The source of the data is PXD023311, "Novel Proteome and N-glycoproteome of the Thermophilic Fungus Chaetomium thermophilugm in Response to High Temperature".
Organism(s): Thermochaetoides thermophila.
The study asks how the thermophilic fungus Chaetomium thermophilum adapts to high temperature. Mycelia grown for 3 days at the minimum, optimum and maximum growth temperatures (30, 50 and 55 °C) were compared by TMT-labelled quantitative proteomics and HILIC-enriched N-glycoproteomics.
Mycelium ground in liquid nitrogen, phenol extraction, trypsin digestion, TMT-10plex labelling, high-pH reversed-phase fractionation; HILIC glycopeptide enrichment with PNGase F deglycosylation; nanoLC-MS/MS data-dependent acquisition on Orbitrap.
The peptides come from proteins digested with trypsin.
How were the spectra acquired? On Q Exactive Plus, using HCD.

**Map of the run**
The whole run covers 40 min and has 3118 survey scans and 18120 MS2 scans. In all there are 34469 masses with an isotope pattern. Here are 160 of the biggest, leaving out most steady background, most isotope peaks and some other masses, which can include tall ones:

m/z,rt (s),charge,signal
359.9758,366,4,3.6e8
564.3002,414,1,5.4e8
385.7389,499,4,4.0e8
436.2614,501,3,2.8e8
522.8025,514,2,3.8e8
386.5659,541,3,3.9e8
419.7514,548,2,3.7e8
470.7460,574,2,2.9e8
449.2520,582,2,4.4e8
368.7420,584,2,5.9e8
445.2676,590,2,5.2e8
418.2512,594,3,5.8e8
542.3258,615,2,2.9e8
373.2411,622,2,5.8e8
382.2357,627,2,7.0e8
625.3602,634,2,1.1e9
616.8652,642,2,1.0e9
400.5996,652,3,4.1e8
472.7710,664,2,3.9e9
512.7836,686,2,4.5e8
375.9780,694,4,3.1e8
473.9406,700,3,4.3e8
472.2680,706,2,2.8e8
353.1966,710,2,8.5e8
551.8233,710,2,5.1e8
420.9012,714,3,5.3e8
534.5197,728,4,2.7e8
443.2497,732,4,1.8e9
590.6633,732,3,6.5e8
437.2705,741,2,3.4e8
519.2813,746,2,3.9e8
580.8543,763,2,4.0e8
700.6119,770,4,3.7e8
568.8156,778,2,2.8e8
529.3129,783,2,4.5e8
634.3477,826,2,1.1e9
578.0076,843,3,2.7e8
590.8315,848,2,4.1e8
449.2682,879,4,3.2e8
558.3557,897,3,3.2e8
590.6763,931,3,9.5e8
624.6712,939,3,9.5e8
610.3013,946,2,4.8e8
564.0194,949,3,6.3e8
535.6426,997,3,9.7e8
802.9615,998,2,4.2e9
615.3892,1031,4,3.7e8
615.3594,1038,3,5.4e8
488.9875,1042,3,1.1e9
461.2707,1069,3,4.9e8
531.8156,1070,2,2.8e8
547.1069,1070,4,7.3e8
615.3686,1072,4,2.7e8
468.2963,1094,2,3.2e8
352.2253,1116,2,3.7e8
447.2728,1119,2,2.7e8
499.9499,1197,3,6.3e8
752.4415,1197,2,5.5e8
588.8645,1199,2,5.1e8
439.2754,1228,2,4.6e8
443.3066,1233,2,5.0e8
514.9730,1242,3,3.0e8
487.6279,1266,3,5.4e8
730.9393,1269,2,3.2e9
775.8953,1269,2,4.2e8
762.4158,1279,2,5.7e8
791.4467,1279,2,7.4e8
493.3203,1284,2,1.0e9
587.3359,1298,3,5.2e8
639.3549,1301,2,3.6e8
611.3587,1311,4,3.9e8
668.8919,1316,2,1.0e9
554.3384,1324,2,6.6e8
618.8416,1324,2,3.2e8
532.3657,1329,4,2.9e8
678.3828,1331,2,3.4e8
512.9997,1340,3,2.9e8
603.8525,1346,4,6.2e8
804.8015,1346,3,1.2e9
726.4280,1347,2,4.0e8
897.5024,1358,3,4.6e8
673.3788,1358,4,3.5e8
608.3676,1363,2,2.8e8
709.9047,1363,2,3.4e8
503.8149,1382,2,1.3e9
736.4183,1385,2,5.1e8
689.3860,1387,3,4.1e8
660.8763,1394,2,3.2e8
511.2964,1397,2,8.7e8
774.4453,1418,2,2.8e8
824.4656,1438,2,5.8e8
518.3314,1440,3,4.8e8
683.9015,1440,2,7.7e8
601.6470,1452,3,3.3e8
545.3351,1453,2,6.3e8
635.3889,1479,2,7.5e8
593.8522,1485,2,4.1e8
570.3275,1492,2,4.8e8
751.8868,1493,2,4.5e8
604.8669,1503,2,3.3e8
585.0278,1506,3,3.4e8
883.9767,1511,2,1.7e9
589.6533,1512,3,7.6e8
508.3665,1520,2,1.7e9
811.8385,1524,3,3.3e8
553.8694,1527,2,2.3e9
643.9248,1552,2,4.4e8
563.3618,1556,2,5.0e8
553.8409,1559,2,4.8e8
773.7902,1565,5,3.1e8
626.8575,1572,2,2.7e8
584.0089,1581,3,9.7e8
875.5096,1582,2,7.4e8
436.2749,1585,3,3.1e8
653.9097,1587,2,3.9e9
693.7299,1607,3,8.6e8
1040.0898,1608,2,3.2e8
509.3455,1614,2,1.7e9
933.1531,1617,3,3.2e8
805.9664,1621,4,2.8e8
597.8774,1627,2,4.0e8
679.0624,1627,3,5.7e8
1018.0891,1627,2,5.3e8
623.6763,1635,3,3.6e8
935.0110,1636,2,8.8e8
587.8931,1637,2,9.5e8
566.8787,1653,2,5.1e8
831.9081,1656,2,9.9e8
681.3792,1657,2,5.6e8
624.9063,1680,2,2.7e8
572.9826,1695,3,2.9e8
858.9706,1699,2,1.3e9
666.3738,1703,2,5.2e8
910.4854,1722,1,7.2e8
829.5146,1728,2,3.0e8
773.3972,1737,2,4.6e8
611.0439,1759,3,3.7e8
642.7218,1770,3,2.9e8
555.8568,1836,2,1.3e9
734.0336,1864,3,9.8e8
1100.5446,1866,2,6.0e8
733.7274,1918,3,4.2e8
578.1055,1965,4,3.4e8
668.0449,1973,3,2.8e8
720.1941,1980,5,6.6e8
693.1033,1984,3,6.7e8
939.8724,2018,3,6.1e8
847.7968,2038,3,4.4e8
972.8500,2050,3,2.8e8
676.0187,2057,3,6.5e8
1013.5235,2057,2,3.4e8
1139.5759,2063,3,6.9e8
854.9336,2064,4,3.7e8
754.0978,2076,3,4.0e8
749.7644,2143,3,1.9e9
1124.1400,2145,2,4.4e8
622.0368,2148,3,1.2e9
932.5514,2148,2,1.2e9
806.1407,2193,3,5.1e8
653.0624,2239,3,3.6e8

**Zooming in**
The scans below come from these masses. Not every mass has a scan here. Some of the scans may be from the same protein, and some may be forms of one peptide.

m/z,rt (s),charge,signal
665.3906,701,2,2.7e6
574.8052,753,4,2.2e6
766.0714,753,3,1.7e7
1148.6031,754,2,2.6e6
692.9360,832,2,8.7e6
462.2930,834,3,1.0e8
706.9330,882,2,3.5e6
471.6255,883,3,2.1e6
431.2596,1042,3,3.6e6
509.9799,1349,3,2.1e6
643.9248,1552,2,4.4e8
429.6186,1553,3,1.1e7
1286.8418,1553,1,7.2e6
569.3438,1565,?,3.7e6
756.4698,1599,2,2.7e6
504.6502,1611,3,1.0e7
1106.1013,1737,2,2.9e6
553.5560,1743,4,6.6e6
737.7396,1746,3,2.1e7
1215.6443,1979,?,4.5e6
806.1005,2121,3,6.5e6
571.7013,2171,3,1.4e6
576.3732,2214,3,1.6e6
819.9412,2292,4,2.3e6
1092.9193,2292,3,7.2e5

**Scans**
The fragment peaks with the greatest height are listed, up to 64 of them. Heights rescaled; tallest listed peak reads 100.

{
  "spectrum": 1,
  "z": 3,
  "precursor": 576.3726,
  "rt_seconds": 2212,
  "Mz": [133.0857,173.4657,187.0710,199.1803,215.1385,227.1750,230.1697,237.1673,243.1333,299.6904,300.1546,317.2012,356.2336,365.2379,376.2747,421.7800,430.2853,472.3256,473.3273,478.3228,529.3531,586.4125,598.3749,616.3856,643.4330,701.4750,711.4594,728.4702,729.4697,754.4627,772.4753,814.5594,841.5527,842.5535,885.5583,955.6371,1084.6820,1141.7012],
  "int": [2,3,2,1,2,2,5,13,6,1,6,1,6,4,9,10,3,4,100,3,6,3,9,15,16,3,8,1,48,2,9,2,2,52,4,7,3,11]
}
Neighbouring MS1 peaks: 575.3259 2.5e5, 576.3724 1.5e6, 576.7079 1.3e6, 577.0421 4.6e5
Labelled peaks:
| m/z | ion |
|---|---|
| 376.2747 | y1 |
| 473.3273 | y2 |
| 237.1673 | y2++ |
| 586.4125 | y3 |
| 643.4330 | y4 |
| 772.4753 | y5 |
| 885.5583 | y6 |
| 317.2012 | b1 |
| 430.2853 | b2 |
| 529.3531 | b3 |
| 616.3856 | b4 |
| 729.4697 | b5 |
| 842.5535 | b6 |
| 955.6371 | b7 |
| 1084.6820 | b8 |
| 1141.7012 | b9 |
| 754.4627 | y5-H2O |
| 598.3749 | b4-H2O |
| 711.4594 | b5-H2O |
| 701.4750 | a5 |
| 814.5594 | a6 |
| 187.0710 | internal-EG |
| 199.1803 | internal-LL-CO |
| 215.1385 | internal-LE-CO |
| 227.1750 | internal-LL |
| 243.1333 | internal-LE |
| 300.1546 | internal-LEG |
| 230.1697 | cleaved tag |
ID: [+229.1629]-SLVSLLLEGLPK[+229.1629] (confidence 0.99)

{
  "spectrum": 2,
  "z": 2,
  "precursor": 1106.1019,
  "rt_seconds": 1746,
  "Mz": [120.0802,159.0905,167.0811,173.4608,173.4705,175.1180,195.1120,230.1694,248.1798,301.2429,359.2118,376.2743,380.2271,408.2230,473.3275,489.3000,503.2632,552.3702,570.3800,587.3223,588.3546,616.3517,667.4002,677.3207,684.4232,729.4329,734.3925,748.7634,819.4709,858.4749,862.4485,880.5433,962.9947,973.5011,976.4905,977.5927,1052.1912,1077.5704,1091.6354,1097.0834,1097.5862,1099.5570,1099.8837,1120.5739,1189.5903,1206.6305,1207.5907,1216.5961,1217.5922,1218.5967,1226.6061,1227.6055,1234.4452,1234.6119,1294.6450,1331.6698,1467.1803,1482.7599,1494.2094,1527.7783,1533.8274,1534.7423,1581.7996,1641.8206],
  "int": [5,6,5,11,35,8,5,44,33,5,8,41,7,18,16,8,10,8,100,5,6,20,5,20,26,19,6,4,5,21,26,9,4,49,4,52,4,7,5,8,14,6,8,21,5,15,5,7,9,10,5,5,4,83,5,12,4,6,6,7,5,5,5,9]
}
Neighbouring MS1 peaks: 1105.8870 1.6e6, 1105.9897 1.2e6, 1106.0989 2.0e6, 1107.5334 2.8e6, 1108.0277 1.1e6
Labelled peaks:
| m/z | ion |
|---|---|
| 376.2743 | y1 |
| 473.3275 | y2 |
| 570.3800 | y3 |
| 684.4232 | y4 |
| 880.5433 | y6 |
| 977.5927 | y7 |
| 1091.6354 | y8 |
| 359.2118 | b1 |
| 503.2632 | b3 |
| 616.3517 | b4 |
| 729.4329 | b5 |
| 858.4749 | b6 |
| 973.5011 | b7 |
| 1120.5739 | b8 |
| 1234.6119 | b9 |
| 1331.6698 | b10 |
| 1527.7783 | b12 |
| 1641.8206 | b13 |
| 552.3702 | y3-H2O |
| 667.4002 | y4-NH3 |
| 1216.5961 | b9-H2O |
| 1217.5922 | b9-NH3 |
| 588.3546 | a4 |
| 1097.5862 | precursor-NH3++ |
| 195.1120 | internal-PP |
| 408.2230 | internal-NPPV |
| 120.0802 | imm. F |
| 230.1694 | cleaved tag |
| 1218.5967 | b9-NH3 13C |
ID: [+229.1629]-EGSLLEDFNPPVNPPK[+229.1629] (confidence 0.99)

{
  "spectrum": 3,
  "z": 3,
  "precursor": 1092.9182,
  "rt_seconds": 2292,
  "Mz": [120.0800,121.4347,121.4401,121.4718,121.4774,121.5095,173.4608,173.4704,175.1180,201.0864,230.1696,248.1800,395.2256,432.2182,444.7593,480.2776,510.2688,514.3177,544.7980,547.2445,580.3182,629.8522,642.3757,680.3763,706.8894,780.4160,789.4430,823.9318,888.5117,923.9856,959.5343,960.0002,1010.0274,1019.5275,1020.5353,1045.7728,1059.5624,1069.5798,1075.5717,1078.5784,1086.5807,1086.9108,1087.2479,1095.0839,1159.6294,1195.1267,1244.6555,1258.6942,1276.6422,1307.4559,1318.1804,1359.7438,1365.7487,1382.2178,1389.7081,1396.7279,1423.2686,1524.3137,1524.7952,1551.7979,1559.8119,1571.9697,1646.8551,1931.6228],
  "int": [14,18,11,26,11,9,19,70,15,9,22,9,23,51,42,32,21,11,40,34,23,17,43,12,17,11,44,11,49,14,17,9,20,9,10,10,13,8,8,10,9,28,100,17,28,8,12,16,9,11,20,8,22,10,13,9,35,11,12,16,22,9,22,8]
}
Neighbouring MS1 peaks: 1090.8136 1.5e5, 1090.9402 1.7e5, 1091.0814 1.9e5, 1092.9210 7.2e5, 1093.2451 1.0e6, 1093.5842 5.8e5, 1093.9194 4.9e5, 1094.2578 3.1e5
Labelled peaks:
| m/z | ion |
|---|---|
| 175.1180 | y1 |
| 432.2182 | y3 |
| 547.2445 | y4 |
| 1019.5275 | y6 |
| 510.2688 | y6++ |
| 1276.6422 | y8 |
| 1389.7081 | y9 |
| 1559.8119 | y11 |
| 780.4160 | y11++ |
| 1646.8551 | y12 |
| 823.9318 | y12++ |
| 923.9856 | y14++ |
| 1010.0274 | y16++ |
| 1059.5624 | y17++ |
| 1095.0839 | y18++ |
| 1195.1267 | y20++ |
| 1244.6555 | y21++ |
| 1318.1804 | y22++ |
| 1382.2178 | y23++ |
| 514.3177 | b4 |
| 642.3757 | b5 |
| 789.4430 | b6 |
| 888.5117 | b7 |
| 1159.6294 | b10 |
| 1258.6942 | b11 |
| 1359.7438 | b12 |
| 1365.7487 | b23++ |
| 1423.2686 | b24++ |
| 1086.9108 | precursor-H2O+++ |
| 1087.2479 | precursor-NH3+++ |
| 201.0864 | internal-AE |
| 120.0800 | imm. F |
| 230.1696 | cleaved tag |
| 1020.5353 | y6 13C |
ID: [+229.1629]-GGGLQFVAEAVTASLSGLLQEK[+229.1629]DDQER (confidence 0.99)

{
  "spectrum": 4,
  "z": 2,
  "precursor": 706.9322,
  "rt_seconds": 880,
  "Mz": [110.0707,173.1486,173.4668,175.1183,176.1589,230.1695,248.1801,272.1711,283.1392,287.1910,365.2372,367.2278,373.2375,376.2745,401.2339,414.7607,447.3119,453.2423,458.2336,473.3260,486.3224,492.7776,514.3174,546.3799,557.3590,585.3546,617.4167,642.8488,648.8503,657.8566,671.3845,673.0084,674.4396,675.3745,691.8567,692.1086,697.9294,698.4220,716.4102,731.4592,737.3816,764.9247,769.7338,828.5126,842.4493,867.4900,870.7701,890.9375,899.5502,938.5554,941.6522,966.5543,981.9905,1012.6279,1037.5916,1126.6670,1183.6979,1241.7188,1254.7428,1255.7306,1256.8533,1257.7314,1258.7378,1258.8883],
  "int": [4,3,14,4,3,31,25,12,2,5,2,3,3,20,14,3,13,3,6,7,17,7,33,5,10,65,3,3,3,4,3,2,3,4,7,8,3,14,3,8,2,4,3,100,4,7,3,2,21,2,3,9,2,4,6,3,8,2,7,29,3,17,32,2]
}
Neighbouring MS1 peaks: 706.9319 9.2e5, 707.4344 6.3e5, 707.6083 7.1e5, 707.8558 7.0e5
Labelled peaks:
| m/z | ion |
|---|---|
| 376.2745 | y1 |
| 447.3119 | y2 |
| 546.3799 | y3 |
| 617.4167 | y4 |
| 674.4396 | y5 |
| 731.4592 | y6 |
| 828.5126 | y7 |
| 414.7607 | y7++ |
| 899.5502 | y8 |
| 1012.6279 | y9 |
| 1126.6670 | y10 |
| 287.1910 | b1 |
| 401.2339 | b2 |
| 514.3174 | b3 |
| 585.3546 | b4 |
| 867.4900 | b8 |
| 966.5543 | b9 |
| 1037.5916 | b10 |
| 373.2375 | a2 |
| 486.3224 | a3 |
| 557.3590 | a4 |
| 938.5554 | a9 |
| 697.9294 | precursor-H2O++ |
| 698.4220 | precursor-NH3++ |
| 283.1392 | internal-APGG |
| 453.2423 | internal-PGGAVA |
| 230.1695 | cleaved tag |
ID: [+229.1629]-GNLAPGGAVAK[+229.1629] (confidence 0.99)

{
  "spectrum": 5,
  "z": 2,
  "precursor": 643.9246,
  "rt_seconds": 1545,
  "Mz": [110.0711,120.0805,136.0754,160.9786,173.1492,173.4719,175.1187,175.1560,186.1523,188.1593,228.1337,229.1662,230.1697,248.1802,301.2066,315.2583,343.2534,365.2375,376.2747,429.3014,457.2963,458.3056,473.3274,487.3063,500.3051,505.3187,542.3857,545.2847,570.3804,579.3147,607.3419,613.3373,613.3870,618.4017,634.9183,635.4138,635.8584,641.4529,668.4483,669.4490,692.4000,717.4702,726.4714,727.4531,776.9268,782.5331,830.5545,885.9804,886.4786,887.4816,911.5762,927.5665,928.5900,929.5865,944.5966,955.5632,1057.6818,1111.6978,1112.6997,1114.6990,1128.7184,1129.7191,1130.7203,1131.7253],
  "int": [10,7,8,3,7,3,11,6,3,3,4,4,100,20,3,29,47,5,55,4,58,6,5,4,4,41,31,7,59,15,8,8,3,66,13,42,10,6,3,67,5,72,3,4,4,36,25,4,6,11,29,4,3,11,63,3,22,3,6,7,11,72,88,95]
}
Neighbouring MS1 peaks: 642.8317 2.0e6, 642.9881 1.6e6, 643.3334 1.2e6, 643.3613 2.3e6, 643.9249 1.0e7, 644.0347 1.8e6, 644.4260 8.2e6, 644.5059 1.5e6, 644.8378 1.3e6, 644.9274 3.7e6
Labelled peaks:
| m/z | ion |
|---|---|
| 376.2747 | y1 |
| 505.3187 | y2 |
| 618.4017 | y3 |
| 717.4702 | y4 |
| 830.5545 | y5 |
| 944.5966 | y6 |
| 343.2534 | b1 |
| 457.2963 | b2 |
| 570.3804 | b3 |
| 669.4490 | b4 |
| 782.5331 | b5 |
| 911.5762 | b6 |
| 487.3063 | y2-H2O |
| 927.5665 | y6-NH3 |
| 315.2583 | a1 |
| 429.3014 | a2 |
| 542.3857 | a3 |
| 641.4529 | a4 |
| 634.9183 | precursor-H2O++ |
| 635.4138 | precursor-NH3++ |
| 228.1337 | internal-NI |
| 230.1697 | cleaved tag |
ID: [+229.1629]-LNIVIEK[+229.1629] (confidence 0.99)

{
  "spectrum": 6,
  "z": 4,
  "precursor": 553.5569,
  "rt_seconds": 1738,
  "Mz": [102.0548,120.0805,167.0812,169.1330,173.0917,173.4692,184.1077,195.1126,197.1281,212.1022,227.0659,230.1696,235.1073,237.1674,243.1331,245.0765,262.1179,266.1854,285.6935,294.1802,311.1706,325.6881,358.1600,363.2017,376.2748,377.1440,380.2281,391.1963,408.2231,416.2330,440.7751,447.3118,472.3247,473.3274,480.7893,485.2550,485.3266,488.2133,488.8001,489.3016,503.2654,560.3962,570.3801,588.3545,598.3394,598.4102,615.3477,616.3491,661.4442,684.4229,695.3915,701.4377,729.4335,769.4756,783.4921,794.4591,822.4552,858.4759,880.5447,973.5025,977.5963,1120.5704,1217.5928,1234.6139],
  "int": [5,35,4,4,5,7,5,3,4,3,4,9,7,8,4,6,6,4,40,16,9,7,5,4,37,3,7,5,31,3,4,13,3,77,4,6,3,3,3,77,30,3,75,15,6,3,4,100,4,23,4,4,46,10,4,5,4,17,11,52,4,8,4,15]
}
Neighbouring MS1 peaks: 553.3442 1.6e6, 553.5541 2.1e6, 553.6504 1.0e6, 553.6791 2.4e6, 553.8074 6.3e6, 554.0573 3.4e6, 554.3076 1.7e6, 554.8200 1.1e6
The same neutral mass as scan 2, at another charge and at about the same time. Recurring here: that scan's b8, b9, y1, y2, y3, y4, y6 and y7.
Labelled peaks:
| m/z | ion |
|---|---|
| 376.2748 | y1 |
| 473.3274 | y2 |
| 237.1674 | y2++ |
| 570.3801 | y3 |
| 285.6935 | y3++ |
| 684.4229 | y4 |
| 783.4921 | y5 |
| 880.5447 | y6 |
| 440.7751 | y6++ |
| 977.5963 | y7 |
| 489.3016 | y7++ |
| 416.2330 | b2 |
| 503.2654 | b3 |
| 616.3491 | b4 |
| 729.4335 | b5 |
| 858.4759 | b6 |
| 973.5025 | b7 |
| 1120.5704 | b8 |
| 1234.6139 | b9 |
| 480.7893 | y7-NH3++ |
| 485.2550 | b3-H2O |
| 598.3394 | b4-H2O |
| 1217.5928 | b9-NH3 |
| 588.3545 | a4 |
| 701.4377 | a5 |
| 169.1330 | internal-PV-CO |
| 184.1077 | internal-NP-CO |
| 195.1126 | internal-PP |
| 197.1281 | internal-PV |
| 212.1022 | internal-NP |
| 227.0659 | internal-ED-H2O |
| 243.1331 | internal-LE |
| 245.0765 | internal-ED |
| 262.1179 | internal-FN |
| 294.1802 | internal-PPV |
| 311.1706 | internal-PVN |
| 358.1600 | internal-LED |
| 377.1440 | internal-DFN |
| 408.2231 | internal-NPPV |
| 102.0548 | imm. E |
| 120.0805 | imm. F |
| 230.1696 | cleaved tag |
ID: [+229.1629]-EGSLLEDFNPPVNPPK[+229.1629] (confidence 0.99)
Further peaks fit a co-eluting peptide: [+229.1629]-AALLNGVETLAK[+229.1629] (3+), giving y2 447.3118, b3 485.3266, y3 560.3962, b4 598.4102, y4 661.4442, b6 769.4756

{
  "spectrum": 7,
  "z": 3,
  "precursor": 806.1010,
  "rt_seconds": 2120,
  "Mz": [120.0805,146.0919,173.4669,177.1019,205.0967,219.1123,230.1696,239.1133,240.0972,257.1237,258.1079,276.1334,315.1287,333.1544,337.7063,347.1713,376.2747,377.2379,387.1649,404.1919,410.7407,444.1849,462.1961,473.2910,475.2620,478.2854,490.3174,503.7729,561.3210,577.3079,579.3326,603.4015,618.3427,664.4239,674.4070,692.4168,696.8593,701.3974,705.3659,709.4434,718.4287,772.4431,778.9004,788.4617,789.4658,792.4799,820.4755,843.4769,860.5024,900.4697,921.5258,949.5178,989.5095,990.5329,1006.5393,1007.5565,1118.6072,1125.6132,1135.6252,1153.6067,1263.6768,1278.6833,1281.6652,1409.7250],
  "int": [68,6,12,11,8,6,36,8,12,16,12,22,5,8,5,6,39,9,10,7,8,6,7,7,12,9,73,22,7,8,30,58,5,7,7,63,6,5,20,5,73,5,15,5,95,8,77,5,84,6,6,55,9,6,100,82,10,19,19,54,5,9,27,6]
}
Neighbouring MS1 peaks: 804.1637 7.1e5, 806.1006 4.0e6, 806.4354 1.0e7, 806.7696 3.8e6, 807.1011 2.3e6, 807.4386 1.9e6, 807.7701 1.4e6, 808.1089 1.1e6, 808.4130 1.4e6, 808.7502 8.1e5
Labelled peaks:
| m/z | ion |
|---|---|
| 376.2747 | y1 |
| 490.3174 | y2 |
| 603.4015 | y3 |
| 718.4287 | y4 |
| 789.4658 | y5 |
| 860.5024 | y6 |
| 1135.6252 | y8 |
| 1263.6768 | y9 |
| 377.2379 | b1 |
| 478.2854 | b2 |
| 579.3326 | b3 |
| 692.4168 | b4 |
| 820.4755 | b5 |
| 949.5178 | b6 |
| 1006.5393 | b7 |
| 1153.6067 | b8 |
| 1281.6652 | b9 |
| 1409.7250 | b10 |
| 473.2910 | y2-NH3 |
| 701.3974 | y4-NH3 |
| 772.4431 | y5-NH3 |
| 843.4769 | y6-NH3 |
| 1118.6072 | y8-NH3 |
| 561.3210 | b3-H2O |
| 674.4070 | b4-H2O |
| 989.5095 | b7-NH3 |
| 664.4239 | a4 |
| 792.4799 | a5 |
| 921.5258 | a6 |
| 1125.6132 | a8 |
| 177.1019 | internal-GF-CO |
| 205.0967 | internal-GF |
| 219.1123 | internal-FA |
| 240.0972 | internal-QE-H2O |
| 257.1237 | internal-QQ |
| 258.1079 | internal-QE |
| 276.1334 | internal-FQ |
| 315.1287 | internal-QEG |
| 333.1544 | internal-GFQ |
| 347.1713 | internal-QFA |
| 404.1919 | internal-FQQ |
| 462.1961 | internal-QEGF |
| 120.0805 | imm. F |
| 230.1696 | cleaved tag |
ID: [+229.1629]-FTTLQEGFQQFAADLNK[+229.1629] (confidence 0.99)

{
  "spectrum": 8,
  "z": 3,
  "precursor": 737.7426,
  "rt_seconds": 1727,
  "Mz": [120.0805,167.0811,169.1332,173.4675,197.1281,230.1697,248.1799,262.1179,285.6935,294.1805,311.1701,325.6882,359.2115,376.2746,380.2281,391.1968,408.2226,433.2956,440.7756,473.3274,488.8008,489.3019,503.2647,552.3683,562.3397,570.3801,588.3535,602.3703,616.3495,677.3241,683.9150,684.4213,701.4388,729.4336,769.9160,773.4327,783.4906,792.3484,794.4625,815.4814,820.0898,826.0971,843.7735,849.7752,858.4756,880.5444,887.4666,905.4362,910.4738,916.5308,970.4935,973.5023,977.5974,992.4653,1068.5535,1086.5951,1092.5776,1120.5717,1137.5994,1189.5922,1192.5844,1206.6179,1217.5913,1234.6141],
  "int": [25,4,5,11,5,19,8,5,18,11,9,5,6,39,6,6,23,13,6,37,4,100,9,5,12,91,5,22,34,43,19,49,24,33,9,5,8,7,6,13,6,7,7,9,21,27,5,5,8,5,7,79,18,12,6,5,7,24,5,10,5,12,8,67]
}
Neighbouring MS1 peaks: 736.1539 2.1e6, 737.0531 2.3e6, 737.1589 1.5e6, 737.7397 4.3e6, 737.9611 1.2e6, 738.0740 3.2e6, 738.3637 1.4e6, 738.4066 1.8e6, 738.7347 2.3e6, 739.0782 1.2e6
The same neutral mass as scan 6, in a different charge state and at about the same time. The peaks in common include that scan's y3, y3++, y4, y5, y6, y6++, y7 and y7++.
Labelled peaks:
| m/z | ion |
|---|---|
| 376.2746 | y1 |
| 473.3274 | y2 |
| 570.3801 | y3 |
| 285.6935 | y3++ |
| 684.4213 | y4 |
| 783.4906 | y5 |
| 880.5444 | y6 |
| 440.7756 | y6++ |
| 977.5974 | y7 |
| 489.3019 | y7++ |
| 359.2115 | b1 |
| 503.2647 | b3 |
| 616.3495 | b4 |
| 729.4336 | b5 |
| 858.4756 | b6 |
| 973.5023 | b7 |
| 1120.5717 | b8 |
| 1234.6141 | b9 |
| 552.3683 | y3-H2O |
| 1217.5913 | b9-NH3 |
| 588.3535 | a4 |
| 1092.5776 | a8 |
| 1206.6179 | a9 |
| 169.1332 | internal-PV-CO |
| 197.1281 | internal-PV |
| 262.1179 | internal-FN |
| 294.1805 | internal-PPV |
| 311.1701 | internal-PVN |
| 408.2226 | internal-NPPV |
| 120.0805 | imm. F |
| 230.1697 | cleaved tag |
ID: [+229.1629]-EGSLLEDFNPPVNPPK[+229.1629] (confidence 0.90)
Further peaks fit a co-eluting peptide: [+229.1629]-TGTLVNTTSLSIDPEEFR (3+), giving b4 602.3703, y5 677.3241, b5 701.4388, y6 792.3484, b6 815.4814, y7 905.4362, b7 916.5308, y8 992.4653, y10 1192.5844

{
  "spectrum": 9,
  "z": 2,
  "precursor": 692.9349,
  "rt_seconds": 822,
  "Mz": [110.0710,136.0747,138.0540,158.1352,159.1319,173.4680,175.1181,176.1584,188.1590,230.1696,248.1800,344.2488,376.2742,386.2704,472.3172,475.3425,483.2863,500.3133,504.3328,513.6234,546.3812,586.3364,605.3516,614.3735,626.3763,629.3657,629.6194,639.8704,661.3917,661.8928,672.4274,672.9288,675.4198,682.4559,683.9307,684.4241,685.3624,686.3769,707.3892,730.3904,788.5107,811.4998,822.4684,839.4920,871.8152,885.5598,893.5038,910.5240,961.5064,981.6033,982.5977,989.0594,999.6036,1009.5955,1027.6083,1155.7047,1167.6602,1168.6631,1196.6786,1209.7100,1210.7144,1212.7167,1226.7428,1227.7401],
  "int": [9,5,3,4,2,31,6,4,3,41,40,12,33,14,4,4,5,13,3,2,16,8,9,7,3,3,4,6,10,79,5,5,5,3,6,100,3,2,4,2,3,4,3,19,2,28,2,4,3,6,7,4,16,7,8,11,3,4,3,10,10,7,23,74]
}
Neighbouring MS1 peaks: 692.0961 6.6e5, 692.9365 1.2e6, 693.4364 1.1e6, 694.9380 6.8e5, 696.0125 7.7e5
Labelled peaks:
| m/z | ion |
|---|---|
| 376.2742 | y1 |
| 475.3425 | y2 |
| 546.3812 | y3 |
| 675.4198 | y4 |
| 788.5107 | y5 |
| 885.5598 | y6 |
| 999.6036 | y7 |
| 386.2704 | b1 |
| 500.3133 | b2 |
| 839.4920 | b5 |
| 910.5240 | b6 |
| 1009.5955 | b7 |
| 483.2863 | b2-NH3 |
| 822.4684 | b5-NH3 |
| 893.5038 | b6-NH3 |
| 472.3172 | a2 |
| 811.4998 | a5 |
| 981.6033 | a7 |
| 683.9307 | precursor-H2O++ |
| 684.4241 | precursor-NH3++ |
| 230.1696 | cleaved tag |
ID: [+229.1629]-RNPIEAVK[+229.1629] (confidence 0.99)

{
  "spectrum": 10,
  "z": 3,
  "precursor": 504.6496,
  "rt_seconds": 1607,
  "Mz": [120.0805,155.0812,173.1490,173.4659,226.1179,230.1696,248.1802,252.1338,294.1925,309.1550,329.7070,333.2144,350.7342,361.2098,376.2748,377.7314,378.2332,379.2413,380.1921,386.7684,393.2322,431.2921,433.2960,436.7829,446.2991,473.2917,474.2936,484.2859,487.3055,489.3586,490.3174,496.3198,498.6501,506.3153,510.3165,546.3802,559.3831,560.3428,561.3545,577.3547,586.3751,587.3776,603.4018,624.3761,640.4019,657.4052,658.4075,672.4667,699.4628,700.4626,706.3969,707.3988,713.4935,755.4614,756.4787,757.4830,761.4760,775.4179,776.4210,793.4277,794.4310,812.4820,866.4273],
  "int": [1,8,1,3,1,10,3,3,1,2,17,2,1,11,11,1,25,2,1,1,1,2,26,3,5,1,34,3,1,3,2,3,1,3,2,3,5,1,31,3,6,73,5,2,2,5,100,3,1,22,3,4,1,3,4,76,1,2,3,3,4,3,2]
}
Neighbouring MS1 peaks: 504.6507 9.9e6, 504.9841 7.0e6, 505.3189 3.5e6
Labelled peaks:
| m/z | ion |
|---|---|
| 376.2748 | y1 |
| 433.2960 | y2 |
| 561.3545 | y4 |
| 658.4075 | y5 |
| 329.7070 | y5++ |
| 755.4614 | y6 |
| 378.2332 | y6++ |
| 812.4820 | y7 |
| 361.2098 | b1 |
| 474.2936 | b2 |
| 587.3776 | b3 |
| 700.4626 | b4 |
| 757.4830 | b5 |
| 487.3055 | y3-NH3 |
| 333.2144 | a1 |
| 446.2991 | a2 |
| 559.3831 | a3 |
| 672.4667 | a4 |
| 498.6501 | precursor-H2O+++ |
| 155.0812 | internal-GP |
| 226.1179 | internal-PGA |
| 252.1338 | internal-GPP |
| 309.1550 | internal-GPPG |
| 380.1921 | internal-PPGAG |
| 230.1696 | cleaved tag |
ID: [+229.1629]-MILIGPPGAGK[+229.1629] (confidence 0.99)
Further peaks fit a co-eluting peptide: [+229.1629]-YLAESLNLK[+229.1629] (3+), giving y2 489.3586, b2 506.3153, b3 577.3547, y3 603.4018, b4 706.3969, b5 793.4277

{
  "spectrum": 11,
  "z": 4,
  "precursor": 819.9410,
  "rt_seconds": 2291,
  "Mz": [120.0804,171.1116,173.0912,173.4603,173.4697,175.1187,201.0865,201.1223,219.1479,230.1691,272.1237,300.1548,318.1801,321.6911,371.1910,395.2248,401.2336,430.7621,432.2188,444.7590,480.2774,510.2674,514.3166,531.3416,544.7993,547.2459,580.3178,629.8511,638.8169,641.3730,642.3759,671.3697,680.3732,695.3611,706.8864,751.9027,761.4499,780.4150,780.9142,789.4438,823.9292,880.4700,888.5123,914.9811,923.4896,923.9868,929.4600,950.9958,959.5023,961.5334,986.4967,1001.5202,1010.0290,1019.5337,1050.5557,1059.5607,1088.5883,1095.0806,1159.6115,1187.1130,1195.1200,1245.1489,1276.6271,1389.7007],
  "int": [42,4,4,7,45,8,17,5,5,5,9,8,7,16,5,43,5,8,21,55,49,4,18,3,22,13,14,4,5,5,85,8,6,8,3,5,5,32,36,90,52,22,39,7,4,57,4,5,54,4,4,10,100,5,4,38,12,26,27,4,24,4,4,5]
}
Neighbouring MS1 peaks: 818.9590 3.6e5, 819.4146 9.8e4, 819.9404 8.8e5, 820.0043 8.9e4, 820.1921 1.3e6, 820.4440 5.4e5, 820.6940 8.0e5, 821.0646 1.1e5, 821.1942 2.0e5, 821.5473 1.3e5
The same neutral mass as scan 3, at another charge and at about the same time. Shared peaks include that scan's y9, y11++, y12++, y14++, y16++, y17++, y18++ and y20++.
Labelled peaks:
| m/z | ion |
|---|---|
| 175.1187 | y1 |
| 432.2188 | y3 |
| 547.2459 | y4 |
| 1019.5337 | y6 |
| 510.2674 | y6++ |
| 1276.6271 | y8 |
| 638.8169 | y8++ |
| 1389.7007 | y9 |
| 695.3611 | y9++ |
| 751.9027 | y10++ |
| 780.4150 | y11++ |
| 823.9292 | y12++ |
| 880.4700 | y13++ |
| 923.9868 | y14++ |
| 959.5023 | y15++ |
| 1010.0290 | y16++ |
| 1059.5607 | y17++ |
| 1095.0806 | y18++ |
| 1195.1200 | y20++ |
| 401.2336 | b3 |
| 514.3166 | b4 |
| 642.3759 | b5 |
| 789.4438 | b6 |
| 888.5123 | b7 |
| 1088.5883 | b9 |
| 1001.5202 | y6-H2O |
| 914.9811 | y14-H2O++ |
| 950.9958 | y15-NH3++ |
| 1050.5557 | y17-H2O++ |
| 761.4499 | a6 |
| 171.1116 | internal-GL |
| 173.0912 | internal-TA |
| 201.0865 | internal-AE |
| 201.1223 | internal-VT |
| 272.1237 | internal-AEA |
| 300.1548 | internal-VAE |
| 318.1801 | internal-FVA |
| 371.1910 | internal-LQE |
| 120.0804 | imm. F |
| 230.1691 | cleaved tag |
| 780.9142 | y11++ 13C |
ID: [+229.1629]-GGGLQFVAEAVTASLSGLLQEK[+229.1629]DDQER (confidence 0.99)

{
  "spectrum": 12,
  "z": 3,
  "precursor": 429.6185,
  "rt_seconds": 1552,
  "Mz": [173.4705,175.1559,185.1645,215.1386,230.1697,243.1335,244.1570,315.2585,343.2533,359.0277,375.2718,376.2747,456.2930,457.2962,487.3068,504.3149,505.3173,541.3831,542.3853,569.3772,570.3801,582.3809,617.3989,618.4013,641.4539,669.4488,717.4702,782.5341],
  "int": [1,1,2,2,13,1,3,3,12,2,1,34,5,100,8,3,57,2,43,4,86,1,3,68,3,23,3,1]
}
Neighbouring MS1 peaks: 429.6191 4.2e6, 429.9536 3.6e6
The same neutral mass as scan 5, at another charge and at about the same time. The peaks in common include scan 5's b2, b3, b4, b5, y1, y2, y3 and y4.
Labelled peaks:
| m/z | ion |
|---|---|
| 376.2747 | y1 |
| 505.3173 | y2 |
| 618.4013 | y3 |
| 717.4702 | y4 |
| 343.2533 | b1 |
| 457.2962 | b2 |
| 570.3801 | b3 |
| 669.4488 | b4 |
| 782.5341 | b5 |
| 487.3068 | y2-H2O |
| 244.1570 | y2-H2O++ |
| 315.2585 | a1 |
| 542.3853 | a3 |
| 641.4539 | a4 |
| 215.1386 | internal-IE-CO |
| 243.1335 | internal-IE |
| 230.1697 | cleaved tag |
ID: [+229.1629]-LNIVIEK[+229.1629] (confidence 0.99)

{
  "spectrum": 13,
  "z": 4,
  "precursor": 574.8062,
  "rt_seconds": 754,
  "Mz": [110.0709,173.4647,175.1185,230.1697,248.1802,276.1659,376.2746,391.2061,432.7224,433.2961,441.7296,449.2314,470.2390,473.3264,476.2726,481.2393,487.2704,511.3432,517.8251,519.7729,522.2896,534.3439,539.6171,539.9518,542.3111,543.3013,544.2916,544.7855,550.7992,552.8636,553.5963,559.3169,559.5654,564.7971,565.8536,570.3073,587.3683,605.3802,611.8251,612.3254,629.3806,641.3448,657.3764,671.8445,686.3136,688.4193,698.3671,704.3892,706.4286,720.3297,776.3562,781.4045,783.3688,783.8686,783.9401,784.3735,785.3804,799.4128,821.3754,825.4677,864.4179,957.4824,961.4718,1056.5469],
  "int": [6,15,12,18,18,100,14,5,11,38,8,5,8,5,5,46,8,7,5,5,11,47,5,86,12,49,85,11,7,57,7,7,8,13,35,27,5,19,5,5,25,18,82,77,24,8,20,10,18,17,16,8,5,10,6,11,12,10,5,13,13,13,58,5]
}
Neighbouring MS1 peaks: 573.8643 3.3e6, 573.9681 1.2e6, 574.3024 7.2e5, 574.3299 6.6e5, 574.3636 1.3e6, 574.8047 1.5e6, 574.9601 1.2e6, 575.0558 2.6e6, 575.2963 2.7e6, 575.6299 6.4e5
Labelled peaks:
| m/z | ion |
|---|---|
| 376.2746 | y1 |
| 433.2961 | y2 |
| 534.3439 | y3 |
| 605.3802 | y4 |
| 706.4286 | y5 |
| 570.3073 | b4 |
| 641.3448 | b5 |
| 698.3671 | b6 |
| 799.4128 | b7 |
| 957.4824 | b9 |
| 1056.5469 | b10 |
| 587.3683 | y4-H2O |
| 688.4193 | y5-H2O |
| 611.8251 | y11-H2O++ |
| 781.4045 | b7-H2O |
| 542.3111 | a4 |
| 230.1697 | cleaved tag |
| 612.3254 | y11-H2O++ 13C |
ID: [+229.1629]-DGPAAGTTGVSTSSTATATGK[+229.1629] (confidence 0.99)

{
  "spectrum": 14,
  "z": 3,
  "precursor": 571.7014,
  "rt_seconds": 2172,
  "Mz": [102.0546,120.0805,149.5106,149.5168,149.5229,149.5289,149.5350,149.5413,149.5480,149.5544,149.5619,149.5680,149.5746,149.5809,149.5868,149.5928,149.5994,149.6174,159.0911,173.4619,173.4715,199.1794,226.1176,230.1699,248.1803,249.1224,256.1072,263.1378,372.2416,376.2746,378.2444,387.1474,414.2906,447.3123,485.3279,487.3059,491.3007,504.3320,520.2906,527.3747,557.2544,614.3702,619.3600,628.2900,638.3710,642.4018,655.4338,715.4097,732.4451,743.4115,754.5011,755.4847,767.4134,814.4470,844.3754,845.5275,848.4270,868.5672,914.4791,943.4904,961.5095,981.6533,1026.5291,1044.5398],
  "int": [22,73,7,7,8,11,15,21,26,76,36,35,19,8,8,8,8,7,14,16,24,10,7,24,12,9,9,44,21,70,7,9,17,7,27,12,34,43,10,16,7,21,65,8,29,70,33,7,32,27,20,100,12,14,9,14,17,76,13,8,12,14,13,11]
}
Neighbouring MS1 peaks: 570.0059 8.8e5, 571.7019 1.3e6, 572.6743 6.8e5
Labelled peaks:
| m/z | ion |
|---|---|
| 376.2746 | y1 |
| 504.3320 | y2 |
| 619.3600 | y3 |
| 732.4451 | y4 |
| 845.5275 | y5 |
| 414.2906 | b2 |
| 527.3747 | b3 |
| 642.4018 | b4 |
| 755.4847 | b5 |
| 868.5672 | b6 |
| 981.6533 | b7 |
| 487.3059 | y2-NH3 |
| 230.1699 | cleaved tag |
ID: [+229.1629]-ALIDLILLDQK[+229.1629] (confidence 0.99)

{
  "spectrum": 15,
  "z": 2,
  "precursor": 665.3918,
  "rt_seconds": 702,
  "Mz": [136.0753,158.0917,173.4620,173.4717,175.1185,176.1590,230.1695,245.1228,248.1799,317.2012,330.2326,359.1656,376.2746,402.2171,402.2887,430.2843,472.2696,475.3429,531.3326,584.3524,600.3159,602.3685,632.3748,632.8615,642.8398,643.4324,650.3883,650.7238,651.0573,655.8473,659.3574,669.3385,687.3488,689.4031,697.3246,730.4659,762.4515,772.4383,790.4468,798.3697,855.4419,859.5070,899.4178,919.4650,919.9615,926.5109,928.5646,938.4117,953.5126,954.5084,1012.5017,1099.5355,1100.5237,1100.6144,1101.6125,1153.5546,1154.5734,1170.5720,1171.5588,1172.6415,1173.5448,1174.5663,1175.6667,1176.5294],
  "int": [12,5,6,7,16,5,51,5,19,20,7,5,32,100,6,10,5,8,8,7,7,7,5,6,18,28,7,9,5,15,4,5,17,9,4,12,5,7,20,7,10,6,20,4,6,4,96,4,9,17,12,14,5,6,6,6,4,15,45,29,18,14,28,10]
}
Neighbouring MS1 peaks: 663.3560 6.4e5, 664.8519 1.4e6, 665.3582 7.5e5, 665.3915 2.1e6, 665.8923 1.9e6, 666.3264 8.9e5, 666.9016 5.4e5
Labelled peaks:
| m/z | ion |
|---|---|
| 376.2746 | y1 |
| 475.3429 | y2 |
| 643.4324 | y4 |
| 730.4659 | y5 |
| 928.5646 | y7 |
| 402.2171 | b2 |
| 600.3159 | b4 |
| 687.3488 | b5 |
| 855.4419 | b7 |
| 954.5084 | b8 |
| 669.3385 | b5-H2O |
| 659.3574 | a5 |
| 926.5109 | a8 |
| 230.1695 | cleaved tag |
ID: [+229.1629]-GDPTSPAVK[+229.1629] (confidence 0.99)

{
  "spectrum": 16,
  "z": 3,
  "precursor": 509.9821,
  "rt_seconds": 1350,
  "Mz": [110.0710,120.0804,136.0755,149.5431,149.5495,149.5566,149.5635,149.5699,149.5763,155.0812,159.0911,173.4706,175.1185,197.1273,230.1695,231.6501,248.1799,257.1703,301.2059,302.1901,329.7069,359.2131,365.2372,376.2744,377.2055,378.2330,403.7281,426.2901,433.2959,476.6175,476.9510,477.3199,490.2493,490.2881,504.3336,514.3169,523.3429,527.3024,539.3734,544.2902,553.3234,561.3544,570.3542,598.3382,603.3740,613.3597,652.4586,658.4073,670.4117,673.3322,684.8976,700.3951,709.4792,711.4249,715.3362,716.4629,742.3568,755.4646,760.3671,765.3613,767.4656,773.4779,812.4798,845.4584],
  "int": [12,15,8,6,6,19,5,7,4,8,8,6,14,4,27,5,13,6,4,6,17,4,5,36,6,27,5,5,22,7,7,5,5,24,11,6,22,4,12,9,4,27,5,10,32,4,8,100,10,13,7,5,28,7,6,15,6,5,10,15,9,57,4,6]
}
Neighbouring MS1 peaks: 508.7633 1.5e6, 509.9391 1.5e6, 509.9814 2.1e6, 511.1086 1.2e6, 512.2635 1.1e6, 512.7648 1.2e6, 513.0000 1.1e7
Relative to scan 10, the neutral mass is about 16.00 Da heavier. Recurring here: that scan's y1, y2, y4, y5, y5++, y6, y6++ and y7. Shifted by that mass: that scan's b1 to 377.2055, b2 to 490.2881, b3 to 603.3740, b4 to 716.4629, b5 to 773.4779.
Labelled peaks:
| m/z | ion |
|---|---|
| 376.2744 | y1 |
| 433.2959 | y2 |
| 504.3336 | y3 |
| 561.3544 | y4 |
| 658.4073 | y5 |
| 329.7069 | y5++ |
| 755.4646 | y6 |
| 378.2330 | y6++ |
| 812.4798 | y7 |
| 377.2055 | b1 |
| 490.2881 | b2 |
| 603.3740 | b3 |
| 716.4629 | b4 |
| 773.4779 | b5 |
| 426.2901 | b2-CH4SO |
| 539.3734 | b3-CH4SO |
| 652.4586 | b4-CH4SO |
| 709.4792 | b5-CH4SO |
| 155.0812 | internal-GP |
| 230.1695 | cleaved tag |
ID: [+229.1629]-M[+15.9949]ILIGPPGAGK[+229.1629] (confidence 0.99)

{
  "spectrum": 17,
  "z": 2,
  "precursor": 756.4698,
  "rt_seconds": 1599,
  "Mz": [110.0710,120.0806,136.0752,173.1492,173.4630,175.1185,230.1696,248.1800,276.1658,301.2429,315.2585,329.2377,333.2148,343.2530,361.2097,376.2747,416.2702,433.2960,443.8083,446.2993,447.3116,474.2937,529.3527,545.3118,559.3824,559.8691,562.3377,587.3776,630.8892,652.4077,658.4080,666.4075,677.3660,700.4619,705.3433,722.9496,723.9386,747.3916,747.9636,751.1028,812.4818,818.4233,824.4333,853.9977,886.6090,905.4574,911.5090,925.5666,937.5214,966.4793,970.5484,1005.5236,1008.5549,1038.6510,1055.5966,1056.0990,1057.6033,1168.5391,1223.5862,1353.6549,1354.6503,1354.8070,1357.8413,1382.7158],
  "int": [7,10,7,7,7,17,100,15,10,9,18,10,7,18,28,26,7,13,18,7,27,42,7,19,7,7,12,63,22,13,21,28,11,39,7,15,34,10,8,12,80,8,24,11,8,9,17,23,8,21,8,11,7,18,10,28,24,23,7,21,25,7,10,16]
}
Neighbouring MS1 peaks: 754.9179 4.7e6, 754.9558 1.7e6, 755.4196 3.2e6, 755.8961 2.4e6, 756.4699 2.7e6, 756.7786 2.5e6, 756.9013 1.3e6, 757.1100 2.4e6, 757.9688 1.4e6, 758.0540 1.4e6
The same neutral mass as scan 10, at another charge and at about the same time. Recurring here: scan 10's b1, b2, b3, b4, y1, y2, y5 and y7.
Labelled peaks:
| m/z | ion |
|---|---|
| 376.2747 | y1 |
| 433.2960 | y2 |
| 658.4080 | y5 |
| 812.4818 | y7 |
| 925.5666 | y8 |
| 1038.6510 | y9 |
| 361.2097 | b1 |
| 474.2937 | b2 |
| 587.3776 | b3 |
| 700.4619 | b4 |
| 416.2702 | y2-NH3 |
| 333.2148 | a1 |
| 446.2993 | a2 |
| 559.3824 | a3 |
| 747.9636 | precursor-NH3++ |
| 230.1696 | cleaved tag |
ID: [+229.1629]-MILIGPPGAGK[+229.1629] (confidence 0.98)
Further peaks fit a co-eluting peptide: [+229.1629]-VSIK[+229.1629]PYNALFDDAK[+229.1629] (3+), giving y2 447.3116, b3 529.3527, y3 562.3377, y4 677.3660, y5 824.4333, b4 886.6090, y6 937.5214, y7 1008.5549, y10 1382.7158

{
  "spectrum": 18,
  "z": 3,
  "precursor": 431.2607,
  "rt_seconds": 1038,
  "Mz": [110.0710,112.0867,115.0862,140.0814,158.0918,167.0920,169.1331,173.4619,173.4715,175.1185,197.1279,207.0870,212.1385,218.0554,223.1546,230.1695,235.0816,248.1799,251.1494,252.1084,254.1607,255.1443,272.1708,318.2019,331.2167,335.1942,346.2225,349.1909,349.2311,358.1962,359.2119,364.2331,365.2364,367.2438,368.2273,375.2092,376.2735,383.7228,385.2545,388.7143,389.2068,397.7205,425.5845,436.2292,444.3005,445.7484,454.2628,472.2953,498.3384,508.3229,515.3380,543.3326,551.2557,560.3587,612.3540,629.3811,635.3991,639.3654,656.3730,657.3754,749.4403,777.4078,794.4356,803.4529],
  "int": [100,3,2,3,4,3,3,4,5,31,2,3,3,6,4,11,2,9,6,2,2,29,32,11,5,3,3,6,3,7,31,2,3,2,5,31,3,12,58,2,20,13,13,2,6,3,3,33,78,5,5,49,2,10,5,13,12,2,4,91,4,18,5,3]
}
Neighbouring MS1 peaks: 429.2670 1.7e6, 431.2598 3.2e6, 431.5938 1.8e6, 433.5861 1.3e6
Labelled peaks:
| m/z | ion |
|---|---|
| 175.1185 | y1 |
| 272.1708 | y2 |
| 385.2545 | y3 |
| 498.3384 | y4 |
| 635.3991 | y5 |
| 318.2019 | y5++ |
| 749.4403 | y6 |
| 359.2119 | b1 |
| 472.2953 | b2 |
| 543.3326 | b3 |
| 657.3754 | b4 |
| 794.4356 | b5 |
| 397.7205 | b5++ |
| 454.2628 | b6++ |
| 158.0918 | y1-NH3 |
| 254.1607 | y2-H2O |
| 255.1443 | y2-NH3 |
| 367.2438 | y3-H2O |
| 368.2273 | y3-NH3 |
| 803.4529 | y7-NH3 |
| 639.3654 | b4-H2O |
| 777.4078 | b5-NH3 |
| 388.7143 | b5-H2O++ |
| 389.2068 | b5-NH3++ |
| 445.7484 | b6-NH3++ |
| 331.2167 | a1 |
| 444.3005 | a2 |
| 515.3380 | a3 |
| 629.3811 | a4 |
| 425.5845 | precursor-NH3+++ |
| 223.1546 | internal-HL-CO |
| 251.1494 | internal-HL |
| 252.1084 | internal-NH |
| 364.2331 | internal-HLL |
| 436.2292 | internal-LANH |
| 110.0710 | imm. H |
| 112.0867 | imm. R-NH3 |
| 230.1695 | cleaved tag |
ID: [+229.1629]-ELANHLLPR (confidence 0.99)

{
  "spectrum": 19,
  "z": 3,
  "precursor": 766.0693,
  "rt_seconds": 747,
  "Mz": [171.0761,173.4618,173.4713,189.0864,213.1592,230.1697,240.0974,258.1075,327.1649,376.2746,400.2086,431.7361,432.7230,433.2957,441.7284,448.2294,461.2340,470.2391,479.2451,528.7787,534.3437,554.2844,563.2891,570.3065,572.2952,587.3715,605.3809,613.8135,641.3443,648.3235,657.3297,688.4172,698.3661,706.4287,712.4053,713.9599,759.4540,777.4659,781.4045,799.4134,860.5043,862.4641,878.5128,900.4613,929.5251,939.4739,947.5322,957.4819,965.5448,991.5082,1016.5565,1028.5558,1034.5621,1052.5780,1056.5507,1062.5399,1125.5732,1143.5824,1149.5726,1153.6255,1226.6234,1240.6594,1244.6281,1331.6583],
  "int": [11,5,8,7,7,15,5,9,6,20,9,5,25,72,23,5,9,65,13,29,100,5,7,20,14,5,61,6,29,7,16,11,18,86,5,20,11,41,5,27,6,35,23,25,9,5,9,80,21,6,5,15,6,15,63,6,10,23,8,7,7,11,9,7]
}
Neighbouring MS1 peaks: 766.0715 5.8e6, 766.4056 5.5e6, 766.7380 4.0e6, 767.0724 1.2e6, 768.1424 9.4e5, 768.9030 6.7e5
Same neutral mass as scan 13, in a different charge state and at about the same time. The peaks in common include scan 13's b7, b9, b10, y1, y2, y3, y4 and y5.
Labelled peaks:
| m/z | ion |
|---|---|
| 376.2746 | y1 |
| 433.2957 | y2 |
| 534.3437 | y3 |
| 605.3809 | y4 |
| 706.4287 | y5 |
| 777.4659 | y6 |
| 878.5128 | y7 |
| 965.5448 | y8 |
| 1052.5780 | y9 |
| 1153.6255 | y10 |
| 1240.6594 | y11 |
| 570.3065 | b4 |
| 641.3443 | b5 |
| 698.3661 | b6 |
| 799.4134 | b7 |
| 900.4613 | b8 |
| 957.4819 | b9 |
| 1056.5507 | b10 |
| 1143.5824 | b11 |
| 1244.6281 | b12 |
| 1331.6583 | b13 |
| 587.3715 | y4-H2O |
| 688.4172 | y5-H2O |
| 759.4540 | y6-H2O |
| 860.5043 | y7-H2O |
| 947.5322 | y8-H2O |
| 1034.5621 | y9-H2O |
| 781.4045 | b7-H2O |
| 939.4739 | b9-H2O |
| 1125.5732 | b11-H2O |
| 1226.6234 | b12-H2O |
| 1028.5558 | a10 |
| 171.0761 | internal-ST-H2O |
| 189.0864 | internal-ST |
| 230.1697 | cleaved tag |
ID: [+229.1629]-DGPAAGTTGVSTSSTATATGK[+229.1629] (confidence 0.99)

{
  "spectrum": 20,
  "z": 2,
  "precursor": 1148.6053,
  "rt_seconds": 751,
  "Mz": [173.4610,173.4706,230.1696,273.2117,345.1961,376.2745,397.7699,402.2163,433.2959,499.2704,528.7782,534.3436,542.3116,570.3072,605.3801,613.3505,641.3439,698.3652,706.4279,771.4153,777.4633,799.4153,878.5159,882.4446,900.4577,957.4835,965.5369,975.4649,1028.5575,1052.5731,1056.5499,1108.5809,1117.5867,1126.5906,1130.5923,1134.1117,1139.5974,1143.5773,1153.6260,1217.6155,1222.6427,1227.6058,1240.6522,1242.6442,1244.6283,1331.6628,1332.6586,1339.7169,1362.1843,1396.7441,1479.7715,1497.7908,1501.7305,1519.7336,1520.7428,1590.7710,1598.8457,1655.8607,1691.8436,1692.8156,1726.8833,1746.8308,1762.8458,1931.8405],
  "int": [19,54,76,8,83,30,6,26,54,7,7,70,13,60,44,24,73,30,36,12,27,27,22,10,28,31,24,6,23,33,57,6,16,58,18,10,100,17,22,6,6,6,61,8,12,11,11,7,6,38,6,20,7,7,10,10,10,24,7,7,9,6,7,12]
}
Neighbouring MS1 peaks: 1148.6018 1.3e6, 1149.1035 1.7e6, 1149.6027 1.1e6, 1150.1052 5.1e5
The same neutral mass as scan 13, at another charge and at about the same time. Recurring here: scan 13's b7, b9, b10, y1, y2, y3, y4 and y5.
Labelled peaks:
| m/z | ion |
|---|---|
| 376.2745 | y1 |
| 433.2959 | y2 |
| 534.3436 | y3 |
| 605.3801 | y4 |
| 706.4279 | y5 |
| 777.4633 | y6 |
| 878.5159 | y7 |
| 965.5369 | y8 |
| 1052.5731 | y9 |
| 1153.6260 | y10 |
| 1240.6522 | y11 |
| 1339.7169 | y12 |
| 1396.7441 | y13 |
| 1497.7908 | y14 |
| 1598.8457 | y15 |
| 1655.8607 | y16 |
| 1726.8833 | y17 |
| 345.1961 | b1 |
| 402.2163 | b2 |
| 499.2704 | b3 |
| 570.3072 | b4 |
| 641.3439 | b5 |
| 698.3652 | b6 |
| 799.4153 | b7 |
| 900.4577 | b8 |
| 957.4835 | b9 |
| 1056.5499 | b10 |
| 1143.5773 | b11 |
| 1244.6283 | b12 |
| 1331.6628 | b13 |
| 1519.7336 | b15 |
| 1590.7710 | b16 |
| 1691.8436 | b17 |
| 1762.8458 | b18 |
| 1222.6427 | y11-H2O |
| 1479.7715 | y14-H2O |
| 882.4446 | b8-H2O |
| 1501.7305 | b15-H2O |
| 542.3116 | a4 |
| 613.3505 | a5 |
| 771.4153 | a7 |
| 1028.5575 | a10 |
| 1139.5974 | precursor-H2O++ |
| 230.1696 | cleaved tag |
| 1332.6586 | b13 13C |
| 1520.7428 | b15 13C |
ID: [+229.1629]-DGPAAGTTGVSTSSTATATGK[+229.1629] (confidence 0.99)

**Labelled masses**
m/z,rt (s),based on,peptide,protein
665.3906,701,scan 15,[+229.1629]-GDPTSPAVK[+229.1629],Protein kinase domain-containing protein (G0SAN2)
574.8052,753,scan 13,[+229.1629]-DGPAAGTTGVSTSSTATATGK[+229.1629],Cyclin dependent-like protein (G0RZD3)
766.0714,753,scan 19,[+229.1629]-DGPAAGTTGVSTSSTATATGK[+229.1629],Cyclin dependent-like protein (G0RZD3)
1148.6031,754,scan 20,[+229.1629]-DGPAAGTTGVSTSSTATATGK[+229.1629],Cyclin dependent-like protein (G0RZD3)
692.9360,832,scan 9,[+229.1629]-RNPIEAVK[+229.1629],Calnexin-like protein (G0SBH4)
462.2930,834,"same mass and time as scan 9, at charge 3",[+229.1629]-RNPIEAVK[+229.1629],Calnexin-like protein (G0SBH4)
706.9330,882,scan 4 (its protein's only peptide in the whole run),[+229.1629]-GNLAPGGAVAK[+229.1629],dihydroxy-acid dehydratase (G0SFX4) (rests on one peptide)
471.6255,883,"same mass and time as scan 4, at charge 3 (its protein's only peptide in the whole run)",[+229.1629]-GNLAPGGAVAK[+229.1629],dihydroxy-acid dehydratase (G0SFX4) (rests on one peptide)
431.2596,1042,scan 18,[+229.1629]-ELANHLLPR,Protein kinase domain-containing protein (G0SAN2)
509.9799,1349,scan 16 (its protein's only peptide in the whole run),[+229.1629]-M[+15.9949]ILIGPPGAGK[+229.1629],ADK1 (rests on one peptide)
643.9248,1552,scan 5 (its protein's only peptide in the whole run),[+229.1629]-LNIVIEK[+229.1629],Uncharacterized protein (G0S2I4) (rests on one peptide)
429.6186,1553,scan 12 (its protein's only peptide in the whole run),[+229.1629]-LNIVIEK[+229.1629],Uncharacterized protein (G0S2I4) (rests on one peptide)
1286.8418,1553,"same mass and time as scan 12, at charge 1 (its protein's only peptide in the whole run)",[+229.1629]-LNIVIEK[+229.1629],Uncharacterized protein (G0S2I4) (rests on one peptide)
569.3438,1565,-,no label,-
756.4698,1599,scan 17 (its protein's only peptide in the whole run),[+229.1629]-MILIGPPGAGK[+229.1629],ADK1 (rests on one peptide)
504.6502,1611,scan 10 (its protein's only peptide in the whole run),[+229.1629]-MILIGPPGAGK[+229.1629],ADK1 (rests on one peptide)
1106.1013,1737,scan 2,[+229.1629]-EGSLLEDFNPPVNPPK[+229.1629],Calnexin-like protein (G0SBH4)
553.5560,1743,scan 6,[+229.1629]-EGSLLEDFNPPVNPPK[+229.1629],Calnexin-like protein (G0SBH4)
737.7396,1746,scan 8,[+229.1629]-EGSLLEDFNPPVNPPK[+229.1629],Calnexin-like protein (G0SBH4)
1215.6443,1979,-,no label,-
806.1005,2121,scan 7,[+229.1629]-FTTLQEGFQQFAADLNK[+229.1629],Cyclin dependent-like protein (G0RZD3)
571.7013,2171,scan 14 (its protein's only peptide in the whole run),[+229.1629]-ALIDLILLDQK[+229.1629],Putative chromosome transmission fidelity protein (G0S863) (rests on one peptide)
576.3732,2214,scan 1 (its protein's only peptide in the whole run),[+229.1629]-SLVSLLLEGLPK[+229.1629],Uncharacterized protein (G0RYK8) (rests on one peptide)
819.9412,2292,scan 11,[+229.1629]-GGGLQFVAEAVTASLSGLLQEK[+229.1629]DDQER,Protein kinase domain-containing protein (G0SAN2)
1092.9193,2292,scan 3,[+229.1629]-GGGLQFVAEAVTASLSGLLQEK[+229.1629]DDQER,Protein kinase domain-containing protein (G0SAN2)

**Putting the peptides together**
- Scans 2, 6, 8 and 9: 2 peptides of Calnexin-like protein (CTHT_0053590, G0SBH4, Chaetomium thermophilum). These scans cover residues 248-263 and 495-502 of its 575 residues.
- Scans 3, 11, 15 and 18: 3 peptides of Protein kinase domain-containing protein (CTHT_0042880, G0SAN2, Chaetomium thermophilum). These scans cover residues 109-135, 321-329 and 674-682 of its 1030 residues.
- Scans 7, 13, 19 and 20: 2 peptides of Cyclin dependent-like protein (CTHT_0002560, G0RZD3, Chaetomium thermophilum). These scans cover residues 351-371 and 619-635 of its 1576 residues.